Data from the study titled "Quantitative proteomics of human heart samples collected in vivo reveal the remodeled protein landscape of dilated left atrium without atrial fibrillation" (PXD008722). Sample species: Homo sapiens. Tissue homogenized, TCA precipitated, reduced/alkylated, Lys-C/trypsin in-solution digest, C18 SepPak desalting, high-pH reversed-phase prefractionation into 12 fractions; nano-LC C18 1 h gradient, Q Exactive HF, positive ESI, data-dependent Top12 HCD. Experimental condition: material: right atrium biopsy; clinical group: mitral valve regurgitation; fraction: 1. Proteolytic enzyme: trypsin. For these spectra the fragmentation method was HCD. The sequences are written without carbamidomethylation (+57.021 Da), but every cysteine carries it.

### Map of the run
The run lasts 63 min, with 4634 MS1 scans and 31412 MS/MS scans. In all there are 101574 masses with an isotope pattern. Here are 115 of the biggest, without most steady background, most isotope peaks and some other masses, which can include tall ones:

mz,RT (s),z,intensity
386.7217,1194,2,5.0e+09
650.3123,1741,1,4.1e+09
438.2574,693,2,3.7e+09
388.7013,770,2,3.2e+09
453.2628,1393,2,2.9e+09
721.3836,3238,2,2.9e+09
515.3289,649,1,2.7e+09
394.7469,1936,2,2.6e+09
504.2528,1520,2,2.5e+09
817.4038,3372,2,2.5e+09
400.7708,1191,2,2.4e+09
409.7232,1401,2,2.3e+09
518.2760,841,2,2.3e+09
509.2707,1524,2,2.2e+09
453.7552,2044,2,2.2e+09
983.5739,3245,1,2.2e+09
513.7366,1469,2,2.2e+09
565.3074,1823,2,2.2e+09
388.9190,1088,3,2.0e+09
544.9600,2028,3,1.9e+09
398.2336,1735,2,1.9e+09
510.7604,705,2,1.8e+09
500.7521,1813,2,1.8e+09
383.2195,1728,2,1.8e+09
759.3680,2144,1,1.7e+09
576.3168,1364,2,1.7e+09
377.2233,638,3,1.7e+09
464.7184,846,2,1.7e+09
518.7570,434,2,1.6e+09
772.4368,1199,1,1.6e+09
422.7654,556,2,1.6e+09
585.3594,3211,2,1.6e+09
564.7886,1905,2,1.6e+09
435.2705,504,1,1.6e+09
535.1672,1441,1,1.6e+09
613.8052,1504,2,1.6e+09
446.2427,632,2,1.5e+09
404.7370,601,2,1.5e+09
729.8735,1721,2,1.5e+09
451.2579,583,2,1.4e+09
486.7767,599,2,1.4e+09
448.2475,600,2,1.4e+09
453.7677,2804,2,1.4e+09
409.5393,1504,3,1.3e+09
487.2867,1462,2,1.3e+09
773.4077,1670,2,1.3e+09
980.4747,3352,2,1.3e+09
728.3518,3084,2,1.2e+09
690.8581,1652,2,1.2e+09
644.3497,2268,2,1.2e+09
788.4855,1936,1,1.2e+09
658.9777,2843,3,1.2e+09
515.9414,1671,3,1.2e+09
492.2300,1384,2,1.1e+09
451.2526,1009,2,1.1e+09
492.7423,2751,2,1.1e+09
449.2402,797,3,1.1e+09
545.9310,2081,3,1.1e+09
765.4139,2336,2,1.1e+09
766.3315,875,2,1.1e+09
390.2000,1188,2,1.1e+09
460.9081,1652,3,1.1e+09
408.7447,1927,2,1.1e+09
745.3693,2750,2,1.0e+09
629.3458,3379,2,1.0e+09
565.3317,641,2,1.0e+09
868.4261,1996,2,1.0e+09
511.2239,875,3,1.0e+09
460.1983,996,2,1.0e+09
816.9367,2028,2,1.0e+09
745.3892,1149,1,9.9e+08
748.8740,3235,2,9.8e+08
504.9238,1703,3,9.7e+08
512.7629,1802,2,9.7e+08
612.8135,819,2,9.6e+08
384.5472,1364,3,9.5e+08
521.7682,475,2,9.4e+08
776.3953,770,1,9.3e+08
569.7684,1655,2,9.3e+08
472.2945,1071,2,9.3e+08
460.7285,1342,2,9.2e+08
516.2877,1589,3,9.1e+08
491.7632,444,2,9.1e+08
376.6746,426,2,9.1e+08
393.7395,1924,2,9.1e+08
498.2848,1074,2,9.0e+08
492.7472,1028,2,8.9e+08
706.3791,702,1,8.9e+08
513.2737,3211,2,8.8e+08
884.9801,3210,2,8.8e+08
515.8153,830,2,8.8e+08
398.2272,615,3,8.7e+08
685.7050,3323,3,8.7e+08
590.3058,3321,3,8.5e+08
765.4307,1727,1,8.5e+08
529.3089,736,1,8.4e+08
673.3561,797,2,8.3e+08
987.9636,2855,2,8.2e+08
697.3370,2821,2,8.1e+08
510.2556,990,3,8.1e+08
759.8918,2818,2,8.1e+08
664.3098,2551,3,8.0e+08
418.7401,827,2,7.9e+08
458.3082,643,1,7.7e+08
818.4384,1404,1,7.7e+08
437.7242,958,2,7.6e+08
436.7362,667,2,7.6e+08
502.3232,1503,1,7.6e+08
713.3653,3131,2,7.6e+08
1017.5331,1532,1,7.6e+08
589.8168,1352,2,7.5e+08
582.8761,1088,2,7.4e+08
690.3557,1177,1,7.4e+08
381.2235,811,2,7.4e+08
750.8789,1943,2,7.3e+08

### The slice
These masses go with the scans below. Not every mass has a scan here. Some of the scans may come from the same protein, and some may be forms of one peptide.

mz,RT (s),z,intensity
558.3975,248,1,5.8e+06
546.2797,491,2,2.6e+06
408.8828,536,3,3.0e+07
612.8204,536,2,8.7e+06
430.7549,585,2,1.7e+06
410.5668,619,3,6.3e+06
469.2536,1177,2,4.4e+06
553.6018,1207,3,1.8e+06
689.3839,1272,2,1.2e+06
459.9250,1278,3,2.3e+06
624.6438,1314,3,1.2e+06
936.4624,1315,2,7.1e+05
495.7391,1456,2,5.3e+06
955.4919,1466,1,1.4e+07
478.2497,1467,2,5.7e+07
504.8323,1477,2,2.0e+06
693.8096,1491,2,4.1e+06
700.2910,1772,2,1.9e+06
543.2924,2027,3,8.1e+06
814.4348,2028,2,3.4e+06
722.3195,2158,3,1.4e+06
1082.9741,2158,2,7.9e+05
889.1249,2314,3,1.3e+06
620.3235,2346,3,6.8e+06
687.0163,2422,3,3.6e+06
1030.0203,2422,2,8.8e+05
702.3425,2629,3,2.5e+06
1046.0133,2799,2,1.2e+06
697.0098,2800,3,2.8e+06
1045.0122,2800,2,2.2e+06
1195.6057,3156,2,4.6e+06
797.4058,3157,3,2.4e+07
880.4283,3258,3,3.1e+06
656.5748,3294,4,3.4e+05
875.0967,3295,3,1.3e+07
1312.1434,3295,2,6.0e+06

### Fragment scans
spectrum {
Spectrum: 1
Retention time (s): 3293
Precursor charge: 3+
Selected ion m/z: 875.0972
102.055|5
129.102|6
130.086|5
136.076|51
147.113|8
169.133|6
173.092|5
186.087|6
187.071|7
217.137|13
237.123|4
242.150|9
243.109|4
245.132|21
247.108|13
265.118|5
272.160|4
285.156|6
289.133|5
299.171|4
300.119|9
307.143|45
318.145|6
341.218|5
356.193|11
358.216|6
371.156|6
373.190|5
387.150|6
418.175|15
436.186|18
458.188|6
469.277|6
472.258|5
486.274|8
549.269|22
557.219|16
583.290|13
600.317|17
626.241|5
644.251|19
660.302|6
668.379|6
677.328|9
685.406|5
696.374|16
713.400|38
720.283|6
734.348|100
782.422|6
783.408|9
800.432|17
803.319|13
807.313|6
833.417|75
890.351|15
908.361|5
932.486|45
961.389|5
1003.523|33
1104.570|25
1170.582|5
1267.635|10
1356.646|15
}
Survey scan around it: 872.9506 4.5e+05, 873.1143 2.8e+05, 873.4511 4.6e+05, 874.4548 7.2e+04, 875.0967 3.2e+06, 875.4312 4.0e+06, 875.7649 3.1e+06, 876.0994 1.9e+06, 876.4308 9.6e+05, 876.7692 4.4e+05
Possible peptides:
#1 LMLQNISPSDAGEYTAVVGQLECK 0.99
Peaks accounted for: 147.113 is y1+; 307.143 is y2+; 436.186 is y3+; 549.269 is y4+; 677.328 is y5+; 734.348 is y6+; 833.417 is y7+; 932.486 is y8+; 1003.523 is y9+; 1104.570 is y10+; 1267.635 is y11+; 245.132 is b2+; 358.216 is b3+; 486.274 is b4+; 600.317 is b5+; 713.400 is b6+; 800.432 is b7+; 1170.582 is b11+; 1356.646 is b13+; 129.102 is y1-H2O+; 130.086 is y1-NH3+; 289.133 is y2-H2O+; 418.175 is y3-H2O+; 660.302 is y5-NH3+; 583.290 is b5-NH3+; 696.374 is b6-NH3+; 782.422 is b7-H2O+; 783.408 is b7-NH3+; 217.137 is a2+; 685.406 is a6+; 173.092 is int(TA); 186.087 is int(GQ); 187.071 is int(DA); 237.123 is int(YT-CO); 242.150 is int(LQ); 243.109 is int(QN); 247.108 is int(YT-H2O); 265.118 is int(YT); 272.160 is int(TAV); 285.156 is int(VGQ); 299.171 is int(GQL); 300.119 is int(PSD); 356.193 is int(LQN); 371.156 is int(PSDA); 373.190 is int(MLQ); 387.150 is int(SPSD); 469.277 is int(LQNI); 557.219 is int(PSDAGE); 102.055 is imm E; 136.076 is imm Y

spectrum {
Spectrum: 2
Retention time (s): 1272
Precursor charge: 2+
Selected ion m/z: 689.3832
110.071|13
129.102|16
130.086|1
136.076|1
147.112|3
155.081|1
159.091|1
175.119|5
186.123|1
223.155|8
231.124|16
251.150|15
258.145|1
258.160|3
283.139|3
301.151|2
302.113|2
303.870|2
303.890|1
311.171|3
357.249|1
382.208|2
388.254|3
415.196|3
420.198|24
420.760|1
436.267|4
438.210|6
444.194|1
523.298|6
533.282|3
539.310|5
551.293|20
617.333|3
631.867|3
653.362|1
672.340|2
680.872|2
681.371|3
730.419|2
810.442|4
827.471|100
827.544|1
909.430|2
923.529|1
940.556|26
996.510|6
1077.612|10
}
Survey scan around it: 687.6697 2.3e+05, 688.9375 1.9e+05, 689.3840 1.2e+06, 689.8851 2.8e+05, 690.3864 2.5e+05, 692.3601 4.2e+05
Possible peptides:
#1 DGKHLPLTNNIR 0.99
Peaks accounted for: 175.119 is y1+; 617.333 is y5+; 730.419 is y6+; 827.471 is y7+; 940.556 is y8+; 1077.612 is y9+; 539.310 is y9++; 631.867 is y11++; 301.151 is b3+; 438.210 is b4+; 551.293 is b5+; 810.442 is y7-NH3+; 923.529 is y8-NH3+; 283.139 is b3-H2O+; 420.198 is b4-H2O+; 533.282 is b5-H2O+; 523.298 is a5+; 680.872 is prec-NH3++; 186.123 is int(GK); 223.155 is int(HL-CO); 251.150 is int(HL); 436.267 is int(GKHL); 653.362 is int(PLTNNI); 110.071 is imm H; 681.371 is prec-NH3++ M+1

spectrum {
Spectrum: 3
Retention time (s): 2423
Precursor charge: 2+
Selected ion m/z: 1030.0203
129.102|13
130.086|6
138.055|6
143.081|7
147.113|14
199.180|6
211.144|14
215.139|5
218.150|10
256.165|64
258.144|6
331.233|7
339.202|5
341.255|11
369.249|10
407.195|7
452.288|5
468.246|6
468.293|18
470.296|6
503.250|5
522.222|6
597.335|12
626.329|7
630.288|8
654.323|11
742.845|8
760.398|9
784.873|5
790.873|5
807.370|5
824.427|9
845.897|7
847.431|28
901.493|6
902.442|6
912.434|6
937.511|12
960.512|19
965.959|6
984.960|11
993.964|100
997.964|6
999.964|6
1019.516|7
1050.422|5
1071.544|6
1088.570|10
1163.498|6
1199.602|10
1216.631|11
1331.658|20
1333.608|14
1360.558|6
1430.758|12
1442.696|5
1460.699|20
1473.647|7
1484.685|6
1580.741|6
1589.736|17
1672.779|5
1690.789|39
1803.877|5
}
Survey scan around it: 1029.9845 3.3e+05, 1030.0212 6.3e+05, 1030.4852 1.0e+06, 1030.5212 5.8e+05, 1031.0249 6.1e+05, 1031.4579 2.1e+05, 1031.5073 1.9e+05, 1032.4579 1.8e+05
Possible peptides:
#1 AALITEEN(deam)QQLSYEHIAK 0.98
Peaks accounted for: 147.113 is y1+; 218.150 is y2+; 331.233 is y3+; 468.293 is y4+; 597.335 is y5+; 760.398 is y6+; 847.431 is y7+; 960.512 is y8+; 1088.570 is y9+; 1216.631 is y10+; 1331.658 is y11+; 1460.699 is y12+; 1589.736 is y13+; 1690.789 is y14+; 845.897 is y14++; 1803.877 is y15+; 902.442 is y15++; 143.081 is b2+; 256.165 is b3+; 369.249 is b4+; 470.296 is b5+; 129.102 is y1-H2O+; 130.086 is y1-NH3+; 1071.544 is y9-NH3+; 1199.602 is y10-NH3+; 1442.696 is y12-H2O+; 1672.779 is y14-H2O+; 452.288 is b5-H2O+; 341.255 is a4+; 215.139 is int(IT)

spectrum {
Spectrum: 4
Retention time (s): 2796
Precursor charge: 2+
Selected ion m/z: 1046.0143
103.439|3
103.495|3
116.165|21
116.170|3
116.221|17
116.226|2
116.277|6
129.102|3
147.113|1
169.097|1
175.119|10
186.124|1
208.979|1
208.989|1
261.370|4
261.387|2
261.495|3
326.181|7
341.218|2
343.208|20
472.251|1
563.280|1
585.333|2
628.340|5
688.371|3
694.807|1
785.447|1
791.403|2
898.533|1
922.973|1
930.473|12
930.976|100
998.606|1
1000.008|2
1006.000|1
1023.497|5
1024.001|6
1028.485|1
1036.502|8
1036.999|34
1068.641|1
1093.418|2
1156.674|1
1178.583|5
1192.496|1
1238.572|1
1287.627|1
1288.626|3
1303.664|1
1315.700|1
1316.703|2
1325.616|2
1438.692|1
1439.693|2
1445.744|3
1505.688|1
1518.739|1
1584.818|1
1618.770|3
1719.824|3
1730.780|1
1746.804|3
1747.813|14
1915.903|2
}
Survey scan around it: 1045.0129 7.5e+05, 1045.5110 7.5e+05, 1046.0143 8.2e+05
Possible peptides:
#1 N(deam)DAGMRECSAVLTVLEPAR as its M+1 isotope 0.50
#2 NDAGMRECSAVLTVLEPAR as its M+2 isotope 0.35
Peaks accounted for, assuming the first: 175.119 is y1+; 343.208 is y3+; 472.251 is y4+; 585.333 is y5+; 785.447 is y7+; 898.533 is y8+; 1068.641 is y10+; 1315.700 is y12+; 930.473 is y17++; 1093.418 is b10+; 1192.496 is b11+; 1505.688 is b14+; 1618.770 is b15+; 1747.813 is b16+; 1915.903 is b18+; 326.181 is y3-NH3+; 694.807 is b13-H2O++; 1730.780 is b16-NH3+; 1036.502 is prec-H2O++; 1036.999 is prec-NH3++; 930.976 is y17++ M+1; 1316.703 is y12+ M+1

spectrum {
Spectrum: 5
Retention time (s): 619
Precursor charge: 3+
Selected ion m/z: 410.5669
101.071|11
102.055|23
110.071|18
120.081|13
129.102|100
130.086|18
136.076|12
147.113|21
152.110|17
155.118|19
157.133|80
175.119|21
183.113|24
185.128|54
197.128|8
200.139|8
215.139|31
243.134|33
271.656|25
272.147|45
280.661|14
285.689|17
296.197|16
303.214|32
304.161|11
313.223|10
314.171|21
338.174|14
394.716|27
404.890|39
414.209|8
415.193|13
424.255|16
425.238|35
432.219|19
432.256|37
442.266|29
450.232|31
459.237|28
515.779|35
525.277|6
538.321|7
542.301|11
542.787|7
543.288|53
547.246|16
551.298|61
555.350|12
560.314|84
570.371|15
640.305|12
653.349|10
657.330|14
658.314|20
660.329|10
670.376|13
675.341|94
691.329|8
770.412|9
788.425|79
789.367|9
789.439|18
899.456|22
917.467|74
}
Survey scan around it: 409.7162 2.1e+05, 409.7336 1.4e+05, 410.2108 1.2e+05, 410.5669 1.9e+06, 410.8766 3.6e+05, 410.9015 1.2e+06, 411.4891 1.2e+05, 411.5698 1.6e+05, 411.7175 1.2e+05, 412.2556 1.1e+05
Possible peptides:
#1 KALELDQERK 0.99
Peaks accounted for: 147.113 is y1+; 303.214 is y2+; 152.110 is y2++; 432.256 is y3+; 560.314 is y4+; 280.661 is y4++; 675.341 is y5+; 338.174 is y5++; 788.425 is y6+; 394.716 is y6++; 917.467 is y7+; 459.237 is y7++; 515.779 is y8++; 551.298 is y9++; 200.139 is b2+; 313.223 is b3+; 442.266 is b4+; 555.350 is b5+; 670.376 is b6+; 129.102 is y1-H2O+; 130.086 is y1-NH3+; 542.301 is y4-H2O+; 543.288 is y4-NH3+; 271.656 is y4-H2O++; 272.147 is y4-NH3++; 657.330 is y5-H2O+; 658.314 is y5-NH3+; 770.412 is y6-H2O+; 899.456 is y7-H2O+; 450.232 is y7-H2O++; 542.787 is y9-NH3++; 183.113 is b2-NH3+; 296.197 is b3-NH3+; 424.255 is b4-H2O+; 425.238 is b4-NH3+; 538.321 is b5-NH3+; 653.349 is b6-NH3+; 404.890 is prec-NH3+++; 157.133 is int(AL-CO); 185.128 is int(AL); 215.139 is int(LE-CO); 243.134 is int(LE); 314.171 is int(ALE); 414.209 is int(QER); 101.071 is imm Q; 102.055 is imm E

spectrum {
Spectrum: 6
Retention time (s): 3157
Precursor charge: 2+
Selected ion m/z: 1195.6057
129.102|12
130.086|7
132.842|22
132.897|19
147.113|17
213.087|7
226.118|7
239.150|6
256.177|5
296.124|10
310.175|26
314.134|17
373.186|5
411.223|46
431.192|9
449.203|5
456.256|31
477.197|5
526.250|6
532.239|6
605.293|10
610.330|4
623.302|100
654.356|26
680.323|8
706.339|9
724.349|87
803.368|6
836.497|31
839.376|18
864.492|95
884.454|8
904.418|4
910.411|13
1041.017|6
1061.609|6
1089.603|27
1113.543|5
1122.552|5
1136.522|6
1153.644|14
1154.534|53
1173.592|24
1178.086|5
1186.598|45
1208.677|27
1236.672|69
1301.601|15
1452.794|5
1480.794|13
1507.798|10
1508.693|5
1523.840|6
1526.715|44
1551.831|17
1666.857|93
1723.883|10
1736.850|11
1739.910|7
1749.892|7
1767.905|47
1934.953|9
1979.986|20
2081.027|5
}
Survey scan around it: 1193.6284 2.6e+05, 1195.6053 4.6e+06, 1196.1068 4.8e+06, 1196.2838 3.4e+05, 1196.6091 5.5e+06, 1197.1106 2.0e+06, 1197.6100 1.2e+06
Possible peptides:
#1 VRAEPTPLPQFPFADTPDTYK 0.99
Peaks accounted for: 147.113 is y1+; 310.175 is y2+; 411.223 is y3+; 526.250 is y4+; 623.302 is y5+; 724.349 is y6+; 839.376 is y7+; 910.411 is y8+; 1154.534 is y10+; 1301.601 is y11+; 1526.715 is y13+; 1736.850 is y15+; 1934.953 is y17+; 256.177 is b2+; 456.256 is b4+; 654.356 is b6+; 864.492 is b8+; 1089.603 is b10+; 1236.672 is b11+; 1480.794 is b13+; 1551.831 is b14+; 1666.857 is b15+; 1767.905 is b16+; 884.454 is b16++; 1979.986 is b18+; 2081.027 is b19+; 1041.017 is b19++; 1122.552 is b20++; 129.102 is y1-H2O+; 130.086 is y1-NH3+; 605.293 is y5-H2O+; 706.339 is y6-H2O+; 1136.522 is y10-H2O+; 1508.693 is y13-H2O+; 239.150 is b2-NH3+; 610.330 is b11-NH3++; 1749.892 is b16-H2O+; 1113.543 is b20-H2O++; 836.497 is a8+; 1061.609 is a10+; 1208.677 is a11+; 1452.794 is a13+; 1523.840 is a14+; 1739.910 is a16+; 1186.598 is prec-H2O++; 213.087 is int(PD); 226.118 is int(PQ); 296.124 is int(DTP-H2O); 314.134 is int(DTP); 373.186 is int(PQF); 431.192 is int(PFAD); 477.197 is int(PDTY); 532.239 is int(PFADT)

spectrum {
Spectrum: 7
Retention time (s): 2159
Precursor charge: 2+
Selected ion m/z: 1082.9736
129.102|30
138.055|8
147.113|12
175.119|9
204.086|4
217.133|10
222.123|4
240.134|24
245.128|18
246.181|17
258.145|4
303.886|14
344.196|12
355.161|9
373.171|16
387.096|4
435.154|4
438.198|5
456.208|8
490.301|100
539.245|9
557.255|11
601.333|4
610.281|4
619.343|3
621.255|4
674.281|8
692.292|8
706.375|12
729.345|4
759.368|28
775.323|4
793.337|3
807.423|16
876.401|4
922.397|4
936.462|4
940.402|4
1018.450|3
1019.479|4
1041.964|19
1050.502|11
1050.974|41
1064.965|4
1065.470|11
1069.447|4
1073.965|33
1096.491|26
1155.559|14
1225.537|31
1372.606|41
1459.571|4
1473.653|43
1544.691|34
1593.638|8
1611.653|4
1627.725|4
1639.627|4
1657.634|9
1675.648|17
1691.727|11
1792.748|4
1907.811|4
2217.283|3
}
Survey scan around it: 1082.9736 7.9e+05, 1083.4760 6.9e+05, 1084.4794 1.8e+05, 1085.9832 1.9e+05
Possible peptides:
#1 EKDTM(ox)ATFECETSEPFVK 0.99
Peaks accounted for: 147.113 is y1+; 246.181 is y2+; 490.301 is y4+; 619.343 is y5+; 706.375 is y6+; 807.423 is y7+; 936.462 is y8+; 1096.491 is y9+; 1225.537 is y10+; 1372.606 is y11+; 1473.653 is y12+; 1544.691 is y13+; 1691.727 is y14+; 1907.811 is y16+; 1018.450 is y17++; 258.145 is b2+; 373.171 is b3+; 621.255 is b5+; 692.292 is b6+; 793.337 is b7+; 940.402 is b8+; 1069.447 is b9+; 1459.571 is b12+; 1675.648 is b14+; 129.102 is y1-H2O+; 601.333 is y5-H2O+; 1627.725 is y14-CH4SO+; 240.134 is b2-H2O+; 355.161 is b3-H2O+; 456.208 is b4-H2O+; 557.255 is b5-CH4SO+; 674.281 is b6-H2O+; 729.345 is b7-CH4SO+; 775.323 is b7-H2O+; 922.397 is b8-H2O+; 1611.653 is b14-CH4SO+; 1657.634 is b14-H2O+; 1050.974 is prec-CH4SO++; 1073.965 is prec-H2O++; 217.133 is int(PF-CO); 245.128 is int(PF); 344.196 is int(PFV); 435.154 is int(DTM(ox)A)

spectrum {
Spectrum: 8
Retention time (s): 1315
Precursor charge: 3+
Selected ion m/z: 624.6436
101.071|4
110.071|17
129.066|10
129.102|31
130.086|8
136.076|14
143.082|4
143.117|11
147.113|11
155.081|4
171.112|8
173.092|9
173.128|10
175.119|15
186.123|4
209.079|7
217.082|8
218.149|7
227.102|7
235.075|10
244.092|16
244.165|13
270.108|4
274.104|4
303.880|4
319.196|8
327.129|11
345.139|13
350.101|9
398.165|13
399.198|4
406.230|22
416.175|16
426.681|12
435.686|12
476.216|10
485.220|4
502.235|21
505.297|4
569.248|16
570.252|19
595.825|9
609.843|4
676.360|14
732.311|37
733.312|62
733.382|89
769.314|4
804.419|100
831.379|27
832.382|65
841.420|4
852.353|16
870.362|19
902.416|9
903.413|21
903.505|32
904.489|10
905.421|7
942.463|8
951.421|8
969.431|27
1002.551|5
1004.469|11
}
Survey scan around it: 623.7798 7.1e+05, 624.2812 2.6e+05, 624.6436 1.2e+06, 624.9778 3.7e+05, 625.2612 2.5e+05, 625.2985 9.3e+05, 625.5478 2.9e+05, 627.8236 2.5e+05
Possible peptides:
#1 M(ox)SDAGKYTVVAGGNVSTAK 0.99
Peaks accounted for: 147.113 is y1+; 218.149 is y2+; 319.196 is y3+; 406.230 is y4+; 505.297 is y5+; 676.360 is y7+; 733.382 is y8+; 804.419 is y9+; 1002.551 is y11+; 235.075 is b2+; 350.101 is b3+; 769.314 is b7+; 870.362 is b8+; 435.686 is b8++; 969.431 is b9+; 485.220 is b9++; 129.102 is y1-H2O+; 130.086 is y1-NH3+; 852.353 is b8-H2O+; 426.681 is b8-H2O++; 951.421 is b9-H2O+; 476.216 is b9-H2O++; 101.071 is int(AG-CO); 129.066 is int(AG); 143.117 is int(VA-CO); 155.081 is int(TA-H2O); 171.112 is int(VA); 173.092 is int(TA); 186.123 is int(GK); 244.092 is int(DAG); 274.104 is int(SDA); 136.076 is imm Y

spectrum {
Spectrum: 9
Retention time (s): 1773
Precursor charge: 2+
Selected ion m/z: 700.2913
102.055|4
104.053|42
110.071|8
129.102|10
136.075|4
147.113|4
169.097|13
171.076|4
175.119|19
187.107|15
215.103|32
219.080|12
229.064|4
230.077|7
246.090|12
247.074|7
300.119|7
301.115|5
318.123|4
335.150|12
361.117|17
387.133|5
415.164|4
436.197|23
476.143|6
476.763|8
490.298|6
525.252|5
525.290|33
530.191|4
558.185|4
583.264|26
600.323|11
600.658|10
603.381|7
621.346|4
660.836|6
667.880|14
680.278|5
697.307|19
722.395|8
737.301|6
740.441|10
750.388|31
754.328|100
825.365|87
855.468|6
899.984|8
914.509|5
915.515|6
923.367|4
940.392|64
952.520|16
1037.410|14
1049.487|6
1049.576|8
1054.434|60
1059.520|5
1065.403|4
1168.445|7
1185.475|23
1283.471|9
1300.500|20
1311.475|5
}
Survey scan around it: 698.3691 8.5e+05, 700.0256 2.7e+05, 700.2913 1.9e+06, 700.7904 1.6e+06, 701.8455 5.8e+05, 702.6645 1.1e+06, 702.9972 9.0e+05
Possible peptides:
#1 VDMNDAGNFTCR 0.99
Peaks accounted for: 175.119 is y1+; 335.150 is y2+; 436.197 is y3+; 583.264 is y4+; 697.307 is y5+; 754.328 is y6+; 825.365 is y7+; 940.392 is y8+; 1054.434 is y9+; 1185.475 is y10+; 1300.500 is y11+; 215.103 is b2+; 318.123 is y2-NH3+; 680.278 is y5-NH3+; 737.301 is y6-NH3+; 923.367 is y8-NH3+; 1037.410 is y9-NH3+; 1168.445 is y10-NH3+; 1283.471 is y11-NH3+; 558.185 is b5-NH3+; 187.107 is a2+; 219.080 is int(DM-CO); 230.077 is int(ND); 246.090 is int(MN); 247.074 is int(DM); 301.115 is int(NDA); 361.117 is int(DMN); 476.143 is int(DMND); 104.053 is imm M

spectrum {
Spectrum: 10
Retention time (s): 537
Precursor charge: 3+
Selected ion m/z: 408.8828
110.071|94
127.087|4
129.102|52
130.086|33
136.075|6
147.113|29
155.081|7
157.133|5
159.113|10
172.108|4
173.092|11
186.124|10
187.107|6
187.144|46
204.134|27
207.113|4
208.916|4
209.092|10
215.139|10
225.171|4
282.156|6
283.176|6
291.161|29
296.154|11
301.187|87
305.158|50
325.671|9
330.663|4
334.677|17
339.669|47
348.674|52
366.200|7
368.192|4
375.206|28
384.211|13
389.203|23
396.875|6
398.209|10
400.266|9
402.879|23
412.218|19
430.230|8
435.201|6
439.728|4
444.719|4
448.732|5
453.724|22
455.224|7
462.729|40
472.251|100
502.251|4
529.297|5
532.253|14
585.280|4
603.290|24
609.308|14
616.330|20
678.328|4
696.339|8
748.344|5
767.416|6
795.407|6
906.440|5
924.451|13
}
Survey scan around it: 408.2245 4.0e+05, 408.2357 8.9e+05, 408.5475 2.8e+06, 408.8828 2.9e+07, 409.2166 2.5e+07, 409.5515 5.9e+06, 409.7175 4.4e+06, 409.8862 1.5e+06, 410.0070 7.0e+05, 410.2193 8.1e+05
Possible peptides:
#1 RLSDHSVEPGK 0.99
Peaks accounted for: 147.113 is y1+; 204.134 is y2+; 301.187 is y3+; 430.230 is y4+; 529.297 is y5+; 616.330 is y6+; 472.251 is b4+; 609.308 is b5+; 305.158 is b5++; 696.339 is b6+; 348.674 is b6++; 795.407 is b7+; 398.209 is b7++; 924.451 is b8+; 462.729 is b8++; 129.102 is y1-H2O+; 130.086 is y1-NH3+; 186.124 is y2-H2O+; 187.107 is y2-NH3+; 283.176 is y3-H2O+; 412.218 is y4-H2O+; 368.192 is y7-H2O++; 127.087 is b2-NH3++; 455.224 is b4-NH3+; 296.154 is b5-H2O++; 678.328 is b6-H2O+; 339.669 is b6-H2O++; 389.203 is b7-H2O++; 906.440 is b8-H2O+; 453.724 is b8-H2O++; 502.251 is b9-H2O++; 767.416 is a7+; 402.879 is prec-H2O+++; 155.081 is int(PG); 110.071 is imm H

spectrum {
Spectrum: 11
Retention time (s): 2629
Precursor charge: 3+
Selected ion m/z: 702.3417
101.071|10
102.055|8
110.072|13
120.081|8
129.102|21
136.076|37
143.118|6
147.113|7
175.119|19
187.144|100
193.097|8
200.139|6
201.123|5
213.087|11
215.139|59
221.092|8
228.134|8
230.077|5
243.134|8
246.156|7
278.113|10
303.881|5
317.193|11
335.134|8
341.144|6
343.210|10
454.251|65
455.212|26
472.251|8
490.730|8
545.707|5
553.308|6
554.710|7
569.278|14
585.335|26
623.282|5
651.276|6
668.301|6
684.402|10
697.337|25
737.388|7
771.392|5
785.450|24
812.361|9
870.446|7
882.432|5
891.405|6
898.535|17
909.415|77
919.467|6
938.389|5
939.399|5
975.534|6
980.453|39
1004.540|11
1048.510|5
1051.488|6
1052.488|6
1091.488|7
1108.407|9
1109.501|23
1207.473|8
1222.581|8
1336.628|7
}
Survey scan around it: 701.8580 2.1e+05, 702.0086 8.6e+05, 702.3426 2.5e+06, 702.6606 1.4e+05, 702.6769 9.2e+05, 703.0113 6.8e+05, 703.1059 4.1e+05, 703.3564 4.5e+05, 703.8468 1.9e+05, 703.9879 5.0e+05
Possible peptides:
#1 NDAGM(ox)RECSAVLTVLEPAR 0.99
Peaks accounted for: 175.119 is y1+; 246.156 is y2+; 343.210 is y3+; 472.251 is y4+; 585.335 is y5+; 684.402 is y6+; 785.450 is y7+; 898.535 is y8+; 230.077 is b2+; 1108.407 is b10+; 554.710 is b10++; 1207.473 is b11+; 545.707 is b10-H2O++; 102.055 is imm E
Likely co-fragmented peptide: TLLGYGYNLEAPDQDHAAR (3+, m/z 702.01): 215.139 is b2+; 317.193 is y3+; 454.251 is y4+; 569.278 is y5+; 697.337 is y6+; 812.361 is y7+; 882.432 is b8+; 909.415 is y8+; 980.453 is y9+; 1109.501 is y10+; 1222.581 is y11+; 1336.628 is y12+

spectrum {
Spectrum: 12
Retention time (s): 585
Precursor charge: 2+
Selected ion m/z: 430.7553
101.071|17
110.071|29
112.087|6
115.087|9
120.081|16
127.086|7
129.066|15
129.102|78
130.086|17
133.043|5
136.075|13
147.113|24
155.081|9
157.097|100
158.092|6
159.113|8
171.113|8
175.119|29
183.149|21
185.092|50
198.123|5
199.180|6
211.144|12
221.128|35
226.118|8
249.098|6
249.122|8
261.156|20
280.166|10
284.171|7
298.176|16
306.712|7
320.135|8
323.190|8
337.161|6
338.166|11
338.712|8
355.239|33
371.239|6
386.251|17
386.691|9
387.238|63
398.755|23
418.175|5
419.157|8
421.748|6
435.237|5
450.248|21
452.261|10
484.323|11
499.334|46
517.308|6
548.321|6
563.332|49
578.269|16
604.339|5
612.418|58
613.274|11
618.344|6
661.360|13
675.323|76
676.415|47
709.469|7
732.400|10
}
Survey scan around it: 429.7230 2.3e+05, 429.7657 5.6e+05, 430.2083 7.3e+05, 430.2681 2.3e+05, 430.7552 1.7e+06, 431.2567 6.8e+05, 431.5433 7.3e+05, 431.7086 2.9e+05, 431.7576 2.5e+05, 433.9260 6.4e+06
Possible peptides:
#1 SPLLM(ox)RK 0.99
Peaks accounted for: 147.113 is y1+; 450.248 is y3+; 563.332 is y4+; 676.415 is y5+; 338.712 is y5++; 387.238 is y6++; 185.092 is b2+; 298.176 is b3+; 129.102 is y1-H2O+; 130.086 is y1-NH3+; 386.251 is y3-CH4SO+; 499.334 is y4-CH4SO+; 612.418 is y5-CH4SO+; 306.712 is y5-CH4SO++; 709.469 is y6-CH4SO+; 355.239 is y6-CH4SO++; 280.166 is b3-H2O+; 157.097 is a2+; 398.755 is prec-CH4SO++; 421.748 is prec-H2O++; 112.087 is imm R-NH3

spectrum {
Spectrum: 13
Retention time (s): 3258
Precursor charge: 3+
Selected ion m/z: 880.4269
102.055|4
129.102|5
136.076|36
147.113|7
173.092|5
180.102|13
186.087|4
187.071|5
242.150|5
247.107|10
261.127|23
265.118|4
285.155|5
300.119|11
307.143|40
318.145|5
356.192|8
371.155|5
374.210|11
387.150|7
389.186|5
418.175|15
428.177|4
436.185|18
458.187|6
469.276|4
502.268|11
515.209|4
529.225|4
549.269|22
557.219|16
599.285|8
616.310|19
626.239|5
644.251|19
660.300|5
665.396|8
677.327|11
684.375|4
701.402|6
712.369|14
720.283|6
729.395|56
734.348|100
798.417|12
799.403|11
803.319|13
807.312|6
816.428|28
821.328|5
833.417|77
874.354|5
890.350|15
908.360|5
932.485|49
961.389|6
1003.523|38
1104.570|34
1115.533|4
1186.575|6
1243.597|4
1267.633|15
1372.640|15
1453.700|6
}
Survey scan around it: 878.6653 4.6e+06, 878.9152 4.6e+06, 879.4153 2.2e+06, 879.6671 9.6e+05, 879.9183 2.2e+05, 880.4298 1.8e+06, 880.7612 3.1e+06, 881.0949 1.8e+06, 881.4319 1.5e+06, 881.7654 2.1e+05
Against scan 1, the neutral mass is about 15.99 Da heavier. Recurring here: scan 1's y4+, y5+, y6+, y7+, y8+, y9+, y10+ and y11+. Shifted by that mass: that scan's b2+ to 261.127, b3+ to 374.210, b4+ to 502.268, b5+ to 616.310, b6+ to 729.395.
Possible peptides:
#1 LM(ox)LQNISPSDAGEYTAVVGQLECK 0.99
Peaks accounted for: 147.113 is y1+; 307.143 is y2+; 436.185 is y3+; 549.269 is y4+; 677.327 is y5+; 734.348 is y6+; 833.417 is y7+; 932.485 is y8+; 1003.523 is y9+; 1104.570 is y10+; 1267.633 is y11+; 1453.700 is y13+; 261.127 is b2+; 374.210 is b3+; 502.268 is b4+; 616.310 is b5+; 729.395 is b6+; 816.428 is b7+; 1115.533 is b10+; 1186.575 is b11+; 1243.597 is b12+; 1372.640 is b13+; 129.102 is y1-H2O+; 418.175 is y3-H2O+; 660.300 is y5-NH3+; 599.285 is b5-NH3+; 665.396 is b6-CH4SO+; 712.369 is b6-NH3+; 798.417 is b7-H2O+; 799.403 is b7-NH3+; 701.402 is a6+; 173.092 is int(TA); 186.087 is int(GQ); 187.071 is int(DA); 242.150 is int(LQ); 247.107 is int(YT-H2O); 265.118 is int(YT); 285.155 is int(VGQ); 300.119 is int(PSD); 356.192 is int(LQN); 371.155 is int(PSDA); 387.150 is int(SPSD); 389.186 is int(M(ox)LQ); 428.177 is int(PSDAG); 469.276 is int(LQNI); 557.219 is int(PSDAGE); 102.055 is imm E; 136.076 is imm Y

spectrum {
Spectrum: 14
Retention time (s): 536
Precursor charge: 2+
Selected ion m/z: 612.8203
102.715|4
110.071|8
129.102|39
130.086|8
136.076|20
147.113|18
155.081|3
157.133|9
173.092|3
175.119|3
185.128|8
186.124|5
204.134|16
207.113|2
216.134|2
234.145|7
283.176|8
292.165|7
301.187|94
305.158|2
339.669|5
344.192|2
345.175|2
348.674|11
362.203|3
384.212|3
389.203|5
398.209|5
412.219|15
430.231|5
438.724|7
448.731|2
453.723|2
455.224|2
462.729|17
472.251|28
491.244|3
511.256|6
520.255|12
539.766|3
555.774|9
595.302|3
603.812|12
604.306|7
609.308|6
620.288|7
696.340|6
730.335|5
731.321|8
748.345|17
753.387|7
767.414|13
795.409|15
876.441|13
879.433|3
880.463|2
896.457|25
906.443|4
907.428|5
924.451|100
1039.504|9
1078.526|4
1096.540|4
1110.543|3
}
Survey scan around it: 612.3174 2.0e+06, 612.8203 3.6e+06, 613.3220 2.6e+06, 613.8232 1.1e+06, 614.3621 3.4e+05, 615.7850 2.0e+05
Same neutral mass as scan 10, in a different charge state and at about the same time. Shared peaks include scan 10's b7+, b7++, b8+, b8++, y1+, y2+, y3+ and y4+.
Possible peptides:
#1 RLSDHSVEPGK 0.99
Peaks accounted for: 147.113 is y1+; 204.134 is y2+; 301.187 is y3+; 430.231 is y4+; 753.387 is y7+; 472.251 is b4+; 609.308 is b5+; 305.158 is b5++; 696.340 is b6+; 348.674 is b6++; 795.409 is b7+; 398.209 is b7++; 924.451 is b8+; 462.729 is b8++; 511.256 is b9++; 1078.526 is b10+; 539.766 is b10++; 129.102 is y1-H2O+; 130.086 is y1-NH3+; 186.124 is y2-H2O+; 283.176 is y3-H2O+; 412.219 is y4-H2O+; 455.224 is b4-NH3+; 339.669 is b6-H2O++; 389.203 is b7-H2O++; 906.443 is b8-H2O+; 907.428 is b8-NH3+; 453.723 is b8-H2O++; 767.414 is a7+; 896.457 is a8+; 603.812 is prec-H2O++; 604.306 is prec-NH3++; 155.081 is int(PG); 110.071 is imm H

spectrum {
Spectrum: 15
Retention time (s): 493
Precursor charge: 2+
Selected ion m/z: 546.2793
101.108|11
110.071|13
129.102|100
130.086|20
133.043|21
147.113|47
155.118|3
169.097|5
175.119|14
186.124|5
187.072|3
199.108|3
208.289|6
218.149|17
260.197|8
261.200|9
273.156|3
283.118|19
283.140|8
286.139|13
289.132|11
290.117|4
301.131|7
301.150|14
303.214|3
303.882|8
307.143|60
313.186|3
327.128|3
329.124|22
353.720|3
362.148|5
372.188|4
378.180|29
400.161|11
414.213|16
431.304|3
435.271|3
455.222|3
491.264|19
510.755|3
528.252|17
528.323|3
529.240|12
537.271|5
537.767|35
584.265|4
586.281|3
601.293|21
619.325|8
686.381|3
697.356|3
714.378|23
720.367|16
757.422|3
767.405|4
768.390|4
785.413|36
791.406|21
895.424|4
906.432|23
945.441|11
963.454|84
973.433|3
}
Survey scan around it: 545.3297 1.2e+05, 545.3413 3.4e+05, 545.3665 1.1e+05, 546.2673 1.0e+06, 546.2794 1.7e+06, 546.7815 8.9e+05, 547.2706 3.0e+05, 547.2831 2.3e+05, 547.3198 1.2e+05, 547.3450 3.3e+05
Possible peptides:
#1 KGDATQLACK 0.99
Peaks accounted for: 147.113 is y1+; 307.143 is y2+; 378.180 is y3+; 491.264 is y4+; 619.325 is y5+; 720.367 is y6+; 791.406 is y7+; 906.432 is y8+; 963.454 is y9+; 186.124 is b2+; 301.150 is b3+; 372.188 is b4+; 601.293 is b6+; 714.378 is b7+; 785.413 is b8+; 945.441 is b9+; 129.102 is y1-H2O+; 130.086 is y1-NH3+; 289.132 is y2-H2O+; 290.117 is y2-NH3+; 169.097 is b2-NH3+; 283.140 is b3-H2O+; 455.222 is b5-H2O+; 584.265 is b6-NH3+; 697.356 is b7-NH3+; 767.405 is b8-H2O+; 768.390 is b8-NH3+; 101.108 is a1+; 273.156 is a3+; 686.381 is a7+; 757.422 is a8+; 537.271 is prec-H2O++; 537.767 is prec-NH3++; 187.072 is int(DA); 313.186 is int(QLA); 133.043 is imm C(cam)

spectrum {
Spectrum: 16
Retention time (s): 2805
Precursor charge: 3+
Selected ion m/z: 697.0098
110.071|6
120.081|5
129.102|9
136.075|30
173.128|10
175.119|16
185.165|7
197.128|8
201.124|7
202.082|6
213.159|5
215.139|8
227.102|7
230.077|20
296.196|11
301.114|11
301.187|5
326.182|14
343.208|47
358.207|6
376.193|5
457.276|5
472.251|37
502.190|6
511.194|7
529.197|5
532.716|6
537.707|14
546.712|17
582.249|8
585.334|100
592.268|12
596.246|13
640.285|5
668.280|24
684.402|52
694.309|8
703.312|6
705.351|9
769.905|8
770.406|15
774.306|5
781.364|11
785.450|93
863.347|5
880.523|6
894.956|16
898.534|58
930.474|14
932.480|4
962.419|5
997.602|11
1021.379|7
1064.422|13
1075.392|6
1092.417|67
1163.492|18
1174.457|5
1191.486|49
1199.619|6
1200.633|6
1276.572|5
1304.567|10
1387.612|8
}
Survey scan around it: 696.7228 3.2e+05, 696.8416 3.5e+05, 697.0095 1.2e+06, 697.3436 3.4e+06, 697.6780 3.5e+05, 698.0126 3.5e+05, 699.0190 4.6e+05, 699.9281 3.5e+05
Against scan 11, the neutral mass is about 16.00 Da lighter. Shared peaks include scan 11's b2+, y1+, y3+, y4+, y5+, y6+, y7+ and y8+. Shifted by that mass, divided by the ion's charge: that scan's b10+ to 1092.417, b10++ to 546.712, b11+ to 1191.486.
Possible peptides:
#1 NDAGMRECSAVLTVLEPAR 0.99
Peaks accounted for: 175.119 is y1+; 343.208 is y3+; 472.251 is y4+; 585.334 is y5+; 684.402 is y6+; 785.450 is y7+; 898.534 is y8+; 997.602 is y9+; 894.956 is y16++; 930.474 is y17++; 230.077 is b2+; 301.114 is b3+; 1021.379 is b9+; 511.194 is b9++; 1092.417 is b10+; 546.712 is b10++; 1191.486 is b11+; 596.246 is b11++; 1304.567 is b12+; 703.312 is b13++; 326.182 is y3-NH3+; 880.523 is y8-H2O+; 502.190 is b9-H2O++; 1075.392 is b10-NH3+; 537.707 is b10-H2O++; 1174.457 is b11-NH3+; 1387.612 is b13-H2O+; 694.309 is b13-H2O++; 202.082 is a2+; 1064.422 is a10+; 1163.492 is a11+; 1276.572 is a12+; 173.128 is int(TV-CO); 185.165 is int(VL-CO); 197.128 is int(LT-H2O); 201.124 is int(TV); 213.159 is int(VL); 215.139 is int(LT); 227.102 is int(EP)

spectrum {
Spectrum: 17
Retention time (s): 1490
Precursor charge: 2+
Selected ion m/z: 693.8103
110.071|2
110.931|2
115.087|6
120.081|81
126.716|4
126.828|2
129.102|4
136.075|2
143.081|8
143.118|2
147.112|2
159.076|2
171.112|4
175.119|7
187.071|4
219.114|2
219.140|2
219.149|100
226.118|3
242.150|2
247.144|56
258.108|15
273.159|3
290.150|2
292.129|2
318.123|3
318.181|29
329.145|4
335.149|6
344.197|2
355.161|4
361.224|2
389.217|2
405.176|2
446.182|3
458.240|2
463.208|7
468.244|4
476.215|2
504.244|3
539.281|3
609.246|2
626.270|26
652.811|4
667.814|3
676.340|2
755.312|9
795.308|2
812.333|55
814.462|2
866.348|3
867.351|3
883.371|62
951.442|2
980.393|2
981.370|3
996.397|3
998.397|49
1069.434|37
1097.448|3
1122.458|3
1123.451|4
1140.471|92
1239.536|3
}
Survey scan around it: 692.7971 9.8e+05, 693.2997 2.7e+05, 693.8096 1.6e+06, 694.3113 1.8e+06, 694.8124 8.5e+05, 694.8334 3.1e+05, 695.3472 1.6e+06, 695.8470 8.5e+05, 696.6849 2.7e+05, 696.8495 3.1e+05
Possible peptides:
#1 FVAADAGEYQCR 0.99
Peaks accounted for: 175.119 is y1+; 335.149 is y2+; 463.208 is y3+; 626.270 is y4+; 755.312 is y5+; 812.333 is y6+; 883.371 is y7+; 998.397 is y8+; 1069.434 is y9+; 1140.471 is y10+; 1239.536 is y11+; 247.144 is b2+; 318.181 is b3+; 389.217 is b4+; 504.244 is b5+; 318.123 is y2-NH3+; 446.182 is y3-NH3+; 609.246 is y4-NH3+; 795.308 is y6-NH3+; 866.348 is y7-NH3+; 980.393 is y8-H2O+; 981.370 is y8-NH3+; 1122.458 is y10-H2O+; 1123.451 is y10-NH3+; 219.149 is a2+; 361.224 is a4+; 115.087 is int(AA-CO); 143.081 is int(AA); 143.118 is int(VA-CO); 159.076 is int(AD-CO); 171.112 is int(VA); 187.071 is int(AD); 242.150 is int(VAA); 258.108 is int(AAD); 292.129 is int(YQ); 329.145 is int(AADA); 120.081 is imm F; 136.075 is imm Y; 867.351 is y7-NH3+ M+1

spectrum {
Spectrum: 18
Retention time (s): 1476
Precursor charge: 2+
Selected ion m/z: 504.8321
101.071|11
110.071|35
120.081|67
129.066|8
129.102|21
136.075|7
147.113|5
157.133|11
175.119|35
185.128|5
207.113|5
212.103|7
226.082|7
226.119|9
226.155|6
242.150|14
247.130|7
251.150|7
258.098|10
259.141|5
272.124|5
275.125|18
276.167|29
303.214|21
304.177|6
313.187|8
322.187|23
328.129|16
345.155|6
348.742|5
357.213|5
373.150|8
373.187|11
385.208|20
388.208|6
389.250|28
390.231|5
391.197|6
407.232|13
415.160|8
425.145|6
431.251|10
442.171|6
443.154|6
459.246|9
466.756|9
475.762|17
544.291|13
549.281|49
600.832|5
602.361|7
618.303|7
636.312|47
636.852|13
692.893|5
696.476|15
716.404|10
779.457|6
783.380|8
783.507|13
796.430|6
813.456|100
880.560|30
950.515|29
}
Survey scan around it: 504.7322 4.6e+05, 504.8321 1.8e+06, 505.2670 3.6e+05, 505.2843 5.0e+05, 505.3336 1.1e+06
Possible peptides:
#1 KPSPVLVLR 0.90
Peaks accounted for: 175.119 is y1+; 696.476 is y6+; 348.742 is y6++; 783.507 is y7+; 880.560 is y8+; 226.155 is b2+; 313.187 is b3+

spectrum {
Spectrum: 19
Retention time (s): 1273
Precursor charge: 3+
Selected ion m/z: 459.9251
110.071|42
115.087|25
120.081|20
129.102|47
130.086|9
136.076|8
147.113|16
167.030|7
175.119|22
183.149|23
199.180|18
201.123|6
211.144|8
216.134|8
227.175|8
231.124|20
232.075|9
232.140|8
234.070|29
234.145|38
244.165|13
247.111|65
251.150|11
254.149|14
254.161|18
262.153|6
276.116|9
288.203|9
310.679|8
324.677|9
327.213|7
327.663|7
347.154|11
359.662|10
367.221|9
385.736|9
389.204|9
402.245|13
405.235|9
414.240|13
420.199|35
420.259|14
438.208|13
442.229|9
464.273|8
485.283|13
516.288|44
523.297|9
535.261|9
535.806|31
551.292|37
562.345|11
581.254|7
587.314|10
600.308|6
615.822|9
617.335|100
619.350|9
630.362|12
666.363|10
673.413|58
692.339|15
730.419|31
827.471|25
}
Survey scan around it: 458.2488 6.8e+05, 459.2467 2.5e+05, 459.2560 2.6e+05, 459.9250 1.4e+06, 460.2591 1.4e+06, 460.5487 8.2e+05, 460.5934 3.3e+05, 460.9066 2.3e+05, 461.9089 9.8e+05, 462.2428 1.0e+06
Same neutral mass as scan 2, at another charge and at about the same time. The peaks in common include scan 2's b4+, b5+, y1+, y5+, y6+ and y7+.
Possible peptides:
#1 DGKHLPLTNNIR 0.99
Peaks accounted for: 175.119 is y1+; 288.203 is y2+; 402.245 is y3+; 516.288 is y4+; 617.335 is y5+; 730.419 is y6+; 827.471 is y7+; 414.240 is y7++; 438.208 is b4+; 551.292 is b5+; 324.677 is b6++; 600.308 is y5-NH3+; 405.235 is y7-H2O++; 420.199 is b4-H2O+; 523.297 is a5+; 110.071 is imm H

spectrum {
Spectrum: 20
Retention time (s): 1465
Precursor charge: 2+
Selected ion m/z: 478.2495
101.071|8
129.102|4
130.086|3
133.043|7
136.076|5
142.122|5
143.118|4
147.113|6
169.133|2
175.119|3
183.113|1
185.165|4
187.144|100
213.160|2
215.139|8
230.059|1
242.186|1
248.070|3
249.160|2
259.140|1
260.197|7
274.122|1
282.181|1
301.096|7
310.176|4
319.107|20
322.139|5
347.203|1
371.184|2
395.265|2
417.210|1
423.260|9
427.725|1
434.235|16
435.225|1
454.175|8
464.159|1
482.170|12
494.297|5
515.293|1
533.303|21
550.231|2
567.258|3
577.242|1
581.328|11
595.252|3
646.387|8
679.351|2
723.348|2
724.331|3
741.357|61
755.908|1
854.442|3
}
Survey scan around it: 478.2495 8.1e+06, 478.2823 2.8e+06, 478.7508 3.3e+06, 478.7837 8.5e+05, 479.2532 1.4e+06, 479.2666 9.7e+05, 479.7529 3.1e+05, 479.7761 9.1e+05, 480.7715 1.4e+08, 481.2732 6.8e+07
Possible peptides:
#1 TICSAYLK 0.99
Peaks accounted for: 147.113 is y1+; 260.197 is y2+; 423.260 is y3+; 494.297 is y4+; 581.328 is y5+; 741.357 is y6+; 371.184 is y6++; 854.442 is y7+; 427.725 is y7++; 215.139 is b2+; 129.102 is y1-H2O+; 130.086 is y1-NH3+; 242.186 is y2-H2O+; 723.348 is y6-H2O+; 724.331 is y6-NH3+; 187.144 is a2+; 230.059 is int(CS-H2O); 248.070 is int(CS); 274.122 is int(IC); 301.096 is int(CSA-H2O); 319.107 is int(CSA); 322.139 is int(SAY); 435.225 is int(SAYL); 482.170 is int(CSAY); 133.043 is imm C(cam); 136.076 is imm Y

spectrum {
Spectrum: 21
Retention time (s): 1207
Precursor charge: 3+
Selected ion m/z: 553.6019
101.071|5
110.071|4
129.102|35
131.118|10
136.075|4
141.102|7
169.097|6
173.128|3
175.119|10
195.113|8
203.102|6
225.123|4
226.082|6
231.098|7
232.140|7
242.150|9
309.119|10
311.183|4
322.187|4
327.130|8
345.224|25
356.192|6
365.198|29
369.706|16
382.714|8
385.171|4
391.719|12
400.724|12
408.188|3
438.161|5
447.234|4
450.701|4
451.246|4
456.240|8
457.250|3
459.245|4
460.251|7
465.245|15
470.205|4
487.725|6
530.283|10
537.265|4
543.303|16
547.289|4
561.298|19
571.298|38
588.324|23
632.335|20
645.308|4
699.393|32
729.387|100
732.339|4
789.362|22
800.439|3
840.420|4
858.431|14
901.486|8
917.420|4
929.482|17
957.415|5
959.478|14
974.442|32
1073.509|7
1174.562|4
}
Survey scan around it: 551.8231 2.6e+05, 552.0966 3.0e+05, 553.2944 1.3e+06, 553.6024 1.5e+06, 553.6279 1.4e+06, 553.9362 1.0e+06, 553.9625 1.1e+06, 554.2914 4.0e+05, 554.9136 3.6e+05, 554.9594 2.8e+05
Possible peptides:
#1 IQS(fo)QTVGQGSDAHFR 0.80
#2 IQSQT(fo)VGQGSDAHFR 0.10
Peaks accounted for, assuming the first: 175.119 is y1+; 322.187 is y2+; 459.245 is y3+; 530.283 is y4+; 645.308 is y5+; 732.339 is y6+; 789.362 is y7+; 917.420 is y8+; 974.442 is y9+; 487.725 is y9++; 1073.509 is y10+; 537.265 is y10++; 1174.562 is y11+; 242.150 is b2+; 450.701 is y8-NH3++; 957.415 is y9-NH3+; 225.123 is b2-NH3+; 101.071 is imm Q; 110.071 is imm H

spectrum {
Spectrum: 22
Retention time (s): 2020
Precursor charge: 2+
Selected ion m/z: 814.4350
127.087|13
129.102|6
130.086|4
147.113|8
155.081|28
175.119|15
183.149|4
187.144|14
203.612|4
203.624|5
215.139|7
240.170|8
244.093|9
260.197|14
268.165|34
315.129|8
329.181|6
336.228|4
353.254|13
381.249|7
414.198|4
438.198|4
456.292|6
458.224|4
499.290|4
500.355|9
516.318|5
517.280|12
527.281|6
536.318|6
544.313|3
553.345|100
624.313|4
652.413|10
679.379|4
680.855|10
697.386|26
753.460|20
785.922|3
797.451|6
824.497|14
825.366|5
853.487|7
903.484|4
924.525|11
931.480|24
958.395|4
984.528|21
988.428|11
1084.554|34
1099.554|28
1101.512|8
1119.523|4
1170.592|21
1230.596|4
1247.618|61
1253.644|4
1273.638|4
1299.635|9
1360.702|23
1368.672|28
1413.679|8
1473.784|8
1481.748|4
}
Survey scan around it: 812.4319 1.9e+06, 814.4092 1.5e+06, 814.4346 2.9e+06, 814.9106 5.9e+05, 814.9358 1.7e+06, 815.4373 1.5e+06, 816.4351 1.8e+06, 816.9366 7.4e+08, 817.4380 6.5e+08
Possible peptides:
#1 GPLLYCARPPQDLK 0.99
Peaks accounted for: 147.113 is y1+; 260.197 is y2+; 697.386 is y6+; 853.487 is y7+; 924.525 is y8+; 1084.554 is y9+; 1247.618 is y10+; 624.313 is y10++; 1360.702 is y11+; 680.855 is y11++; 1473.784 is y12+; 785.922 is y13++; 155.081 is b2+; 268.165 is b3+; 381.249 is b4+; 544.313 is b5+; 931.480 is b8+; 1253.644 is b11+; 1368.672 is b12+; 1481.748 is b13+; 129.102 is y1-H2O+; 130.086 is y1-NH3+; 679.379 is y6-H2O+; 1230.596 is y10-NH3+; 127.087 is a2+; 240.170 is a3+; 353.254 is a4+; 516.318 is a5+; 903.484 is a8+; 244.093 is int(QD); 438.198 is int(PPQD)
Likely co-fragmented peptide: TLNEADCATVPPAIR (2+, m/z 814.41): 175.119 is y1+; 215.139 is b2+; 329.181 is b3+; 456.292 is y4+; 458.224 is b4+; 553.345 is y5+; 652.413 is y6+; 753.460 is y7+; 824.497 is y8+; 984.528 is y9+; 1099.554 is y10+; 1170.592 is y11+; 1299.635 is y12+; 1413.679 is y13+

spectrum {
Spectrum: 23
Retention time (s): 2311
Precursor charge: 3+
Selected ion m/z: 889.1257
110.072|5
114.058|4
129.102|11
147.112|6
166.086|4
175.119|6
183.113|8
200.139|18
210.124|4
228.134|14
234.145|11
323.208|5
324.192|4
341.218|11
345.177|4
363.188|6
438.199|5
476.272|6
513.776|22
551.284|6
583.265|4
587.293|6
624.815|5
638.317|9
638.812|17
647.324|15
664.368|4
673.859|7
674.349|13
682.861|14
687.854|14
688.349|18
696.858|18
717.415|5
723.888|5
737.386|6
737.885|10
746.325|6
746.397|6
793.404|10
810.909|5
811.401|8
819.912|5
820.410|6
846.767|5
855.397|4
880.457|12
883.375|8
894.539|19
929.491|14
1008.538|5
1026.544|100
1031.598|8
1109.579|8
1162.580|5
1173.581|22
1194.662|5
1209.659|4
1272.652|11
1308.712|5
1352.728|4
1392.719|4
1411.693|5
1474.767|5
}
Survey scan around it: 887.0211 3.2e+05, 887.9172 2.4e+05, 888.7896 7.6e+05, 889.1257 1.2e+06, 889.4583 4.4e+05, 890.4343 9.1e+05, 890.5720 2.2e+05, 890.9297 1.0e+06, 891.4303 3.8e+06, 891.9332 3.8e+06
Possible peptides:
#1 QVLLKEEHSDNVVM(ox)PPDQIIESK as its M+1 isotope 0.99
Peaks accounted for: 147.112 is y1+; 234.145 is y2+; 363.188 is y3+; 476.272 is y4+; 717.415 is y6+; 929.491 is y8+; 1026.544 is y9+; 513.776 is y9++; 1173.581 is y10+; 587.293 is y10++; 1272.652 is y11+; 1162.580 is y20++; 228.134 is b2+; 341.218 is b3+; 647.324 is b11++; 1392.719 is b12+; 696.858 is b12++; 746.397 is b13++; 819.912 is b14++; 129.102 is y1-H2O+; 345.177 is y3-H2O+; 1008.538 is y9-H2O+; 1109.579 is y10-CH4SO+; 210.124 is b2-H2O+; 323.208 is b3-H2O+; 324.192 is b3-NH3+; 638.317 is b11-H2O++; 638.812 is b11-NH3++; 687.854 is b12-H2O++; 688.349 is b12-NH3++; 1474.767 is b13-NH3+; 737.386 is b13-H2O++; 737.885 is b13-NH3++; 810.909 is b14-H2O++; 811.401 is b14-NH3++; 200.139 is a2+; 438.199 is int(PPDQ); 551.284 is int(PPDQI); 664.368 is int(PPDQII); 110.072 is imm H; 820.410 is b14++ M+1

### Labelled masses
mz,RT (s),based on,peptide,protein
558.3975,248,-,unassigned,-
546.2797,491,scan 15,KGDATQLACK,TTN
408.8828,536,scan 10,RLSDHSVEPGK,TTN
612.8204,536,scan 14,RLSDHSVEPGK,TTN
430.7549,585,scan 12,SPLLM(ox)RK,TTN
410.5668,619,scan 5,KALELDQERK,RDX
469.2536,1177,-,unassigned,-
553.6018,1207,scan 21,IQS(fo)QTVGQGSDAHFR (site uncertain),TTN
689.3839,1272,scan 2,DGKHLPLTNNIR,TTN
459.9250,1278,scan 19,DGKHLPLTNNIR,TTN
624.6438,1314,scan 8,M(ox)SDAGKYTVVAGGNVSTAK,TTN
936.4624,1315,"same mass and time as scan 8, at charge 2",M(ox)SDAGKYTVVAGGNVSTAK,TTN
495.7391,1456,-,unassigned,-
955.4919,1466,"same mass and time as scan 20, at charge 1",TICSAYLK,TTN
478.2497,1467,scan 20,TICSAYLK,TTN
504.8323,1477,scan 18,KPSPVLVLR,TTN
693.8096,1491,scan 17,FVAADAGEYQCR,TTN
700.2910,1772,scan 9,VDMNDAGNFTCR,TTN
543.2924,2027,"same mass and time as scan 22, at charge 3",GPLLYCARPPQDLK,LRRC47
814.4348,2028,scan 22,GPLLYCARPPQDLK,LRRC47
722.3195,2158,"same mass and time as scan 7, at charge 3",EKDTM(ox)ATFECETSEPFVK,TTN
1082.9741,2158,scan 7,EKDTM(ox)ATFECETSEPFVK,TTN
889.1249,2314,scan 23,QVLLKEEHSDNVVM(ox)PPDQIIESK as its M+1 isotope,TTN
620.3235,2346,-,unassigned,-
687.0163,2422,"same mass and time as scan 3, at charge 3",AALITEEN(deam)QQLSYEHIAK,TTN
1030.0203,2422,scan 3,AALITEEN(deam)QQLSYEHIAK,TTN
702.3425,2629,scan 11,NDAGM(ox)RECSAVLTVLEPAR,TTN
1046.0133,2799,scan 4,N(deam)DAGMRECSAVLTVLEPAR as its M+1 isotope (uncertain),TTN
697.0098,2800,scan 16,NDAGMRECSAVLTVLEPAR,TTN
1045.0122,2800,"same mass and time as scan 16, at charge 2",NDAGMRECSAVLTVLEPAR,TTN
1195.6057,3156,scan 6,VRAEPTPLPQFPFADTPDTYK,TTN
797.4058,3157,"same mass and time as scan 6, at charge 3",VRAEPTPLPQFPFADTPDTYK,TTN
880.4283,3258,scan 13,LM(ox)LQNISPSDAGEYTAVVGQLECK,TTN
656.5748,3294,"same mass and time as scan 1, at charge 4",LMLQNISPSDAGEYTAVVGQLECK,TTN
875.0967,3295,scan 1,LMLQNISPSDAGEYTAVVGQLECK,TTN
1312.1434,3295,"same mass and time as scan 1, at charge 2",LMLQNISPSDAGEYTAVVGQLECK,TTN

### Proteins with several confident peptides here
- Scans 1, 2, 3, 4, 6, 7, 8, 9, 10, 11, 12, 13, 14, 15, 16, 17, 18, 19, 20, 21 and 23: 16 peptides of Titin (TTN, Q8WZ42). These scans cover residues 323-329, 871-891, 2084-2098, 2187-2204, 2655-2666, 2851-2874, 3121-3139, 3584-3591, 3765-3782, 4021-4043, 5102-5113, 5240-5249, 5382-5393, 5793-5801, 6918-6928 and 7555-7573 of its 34350 residues.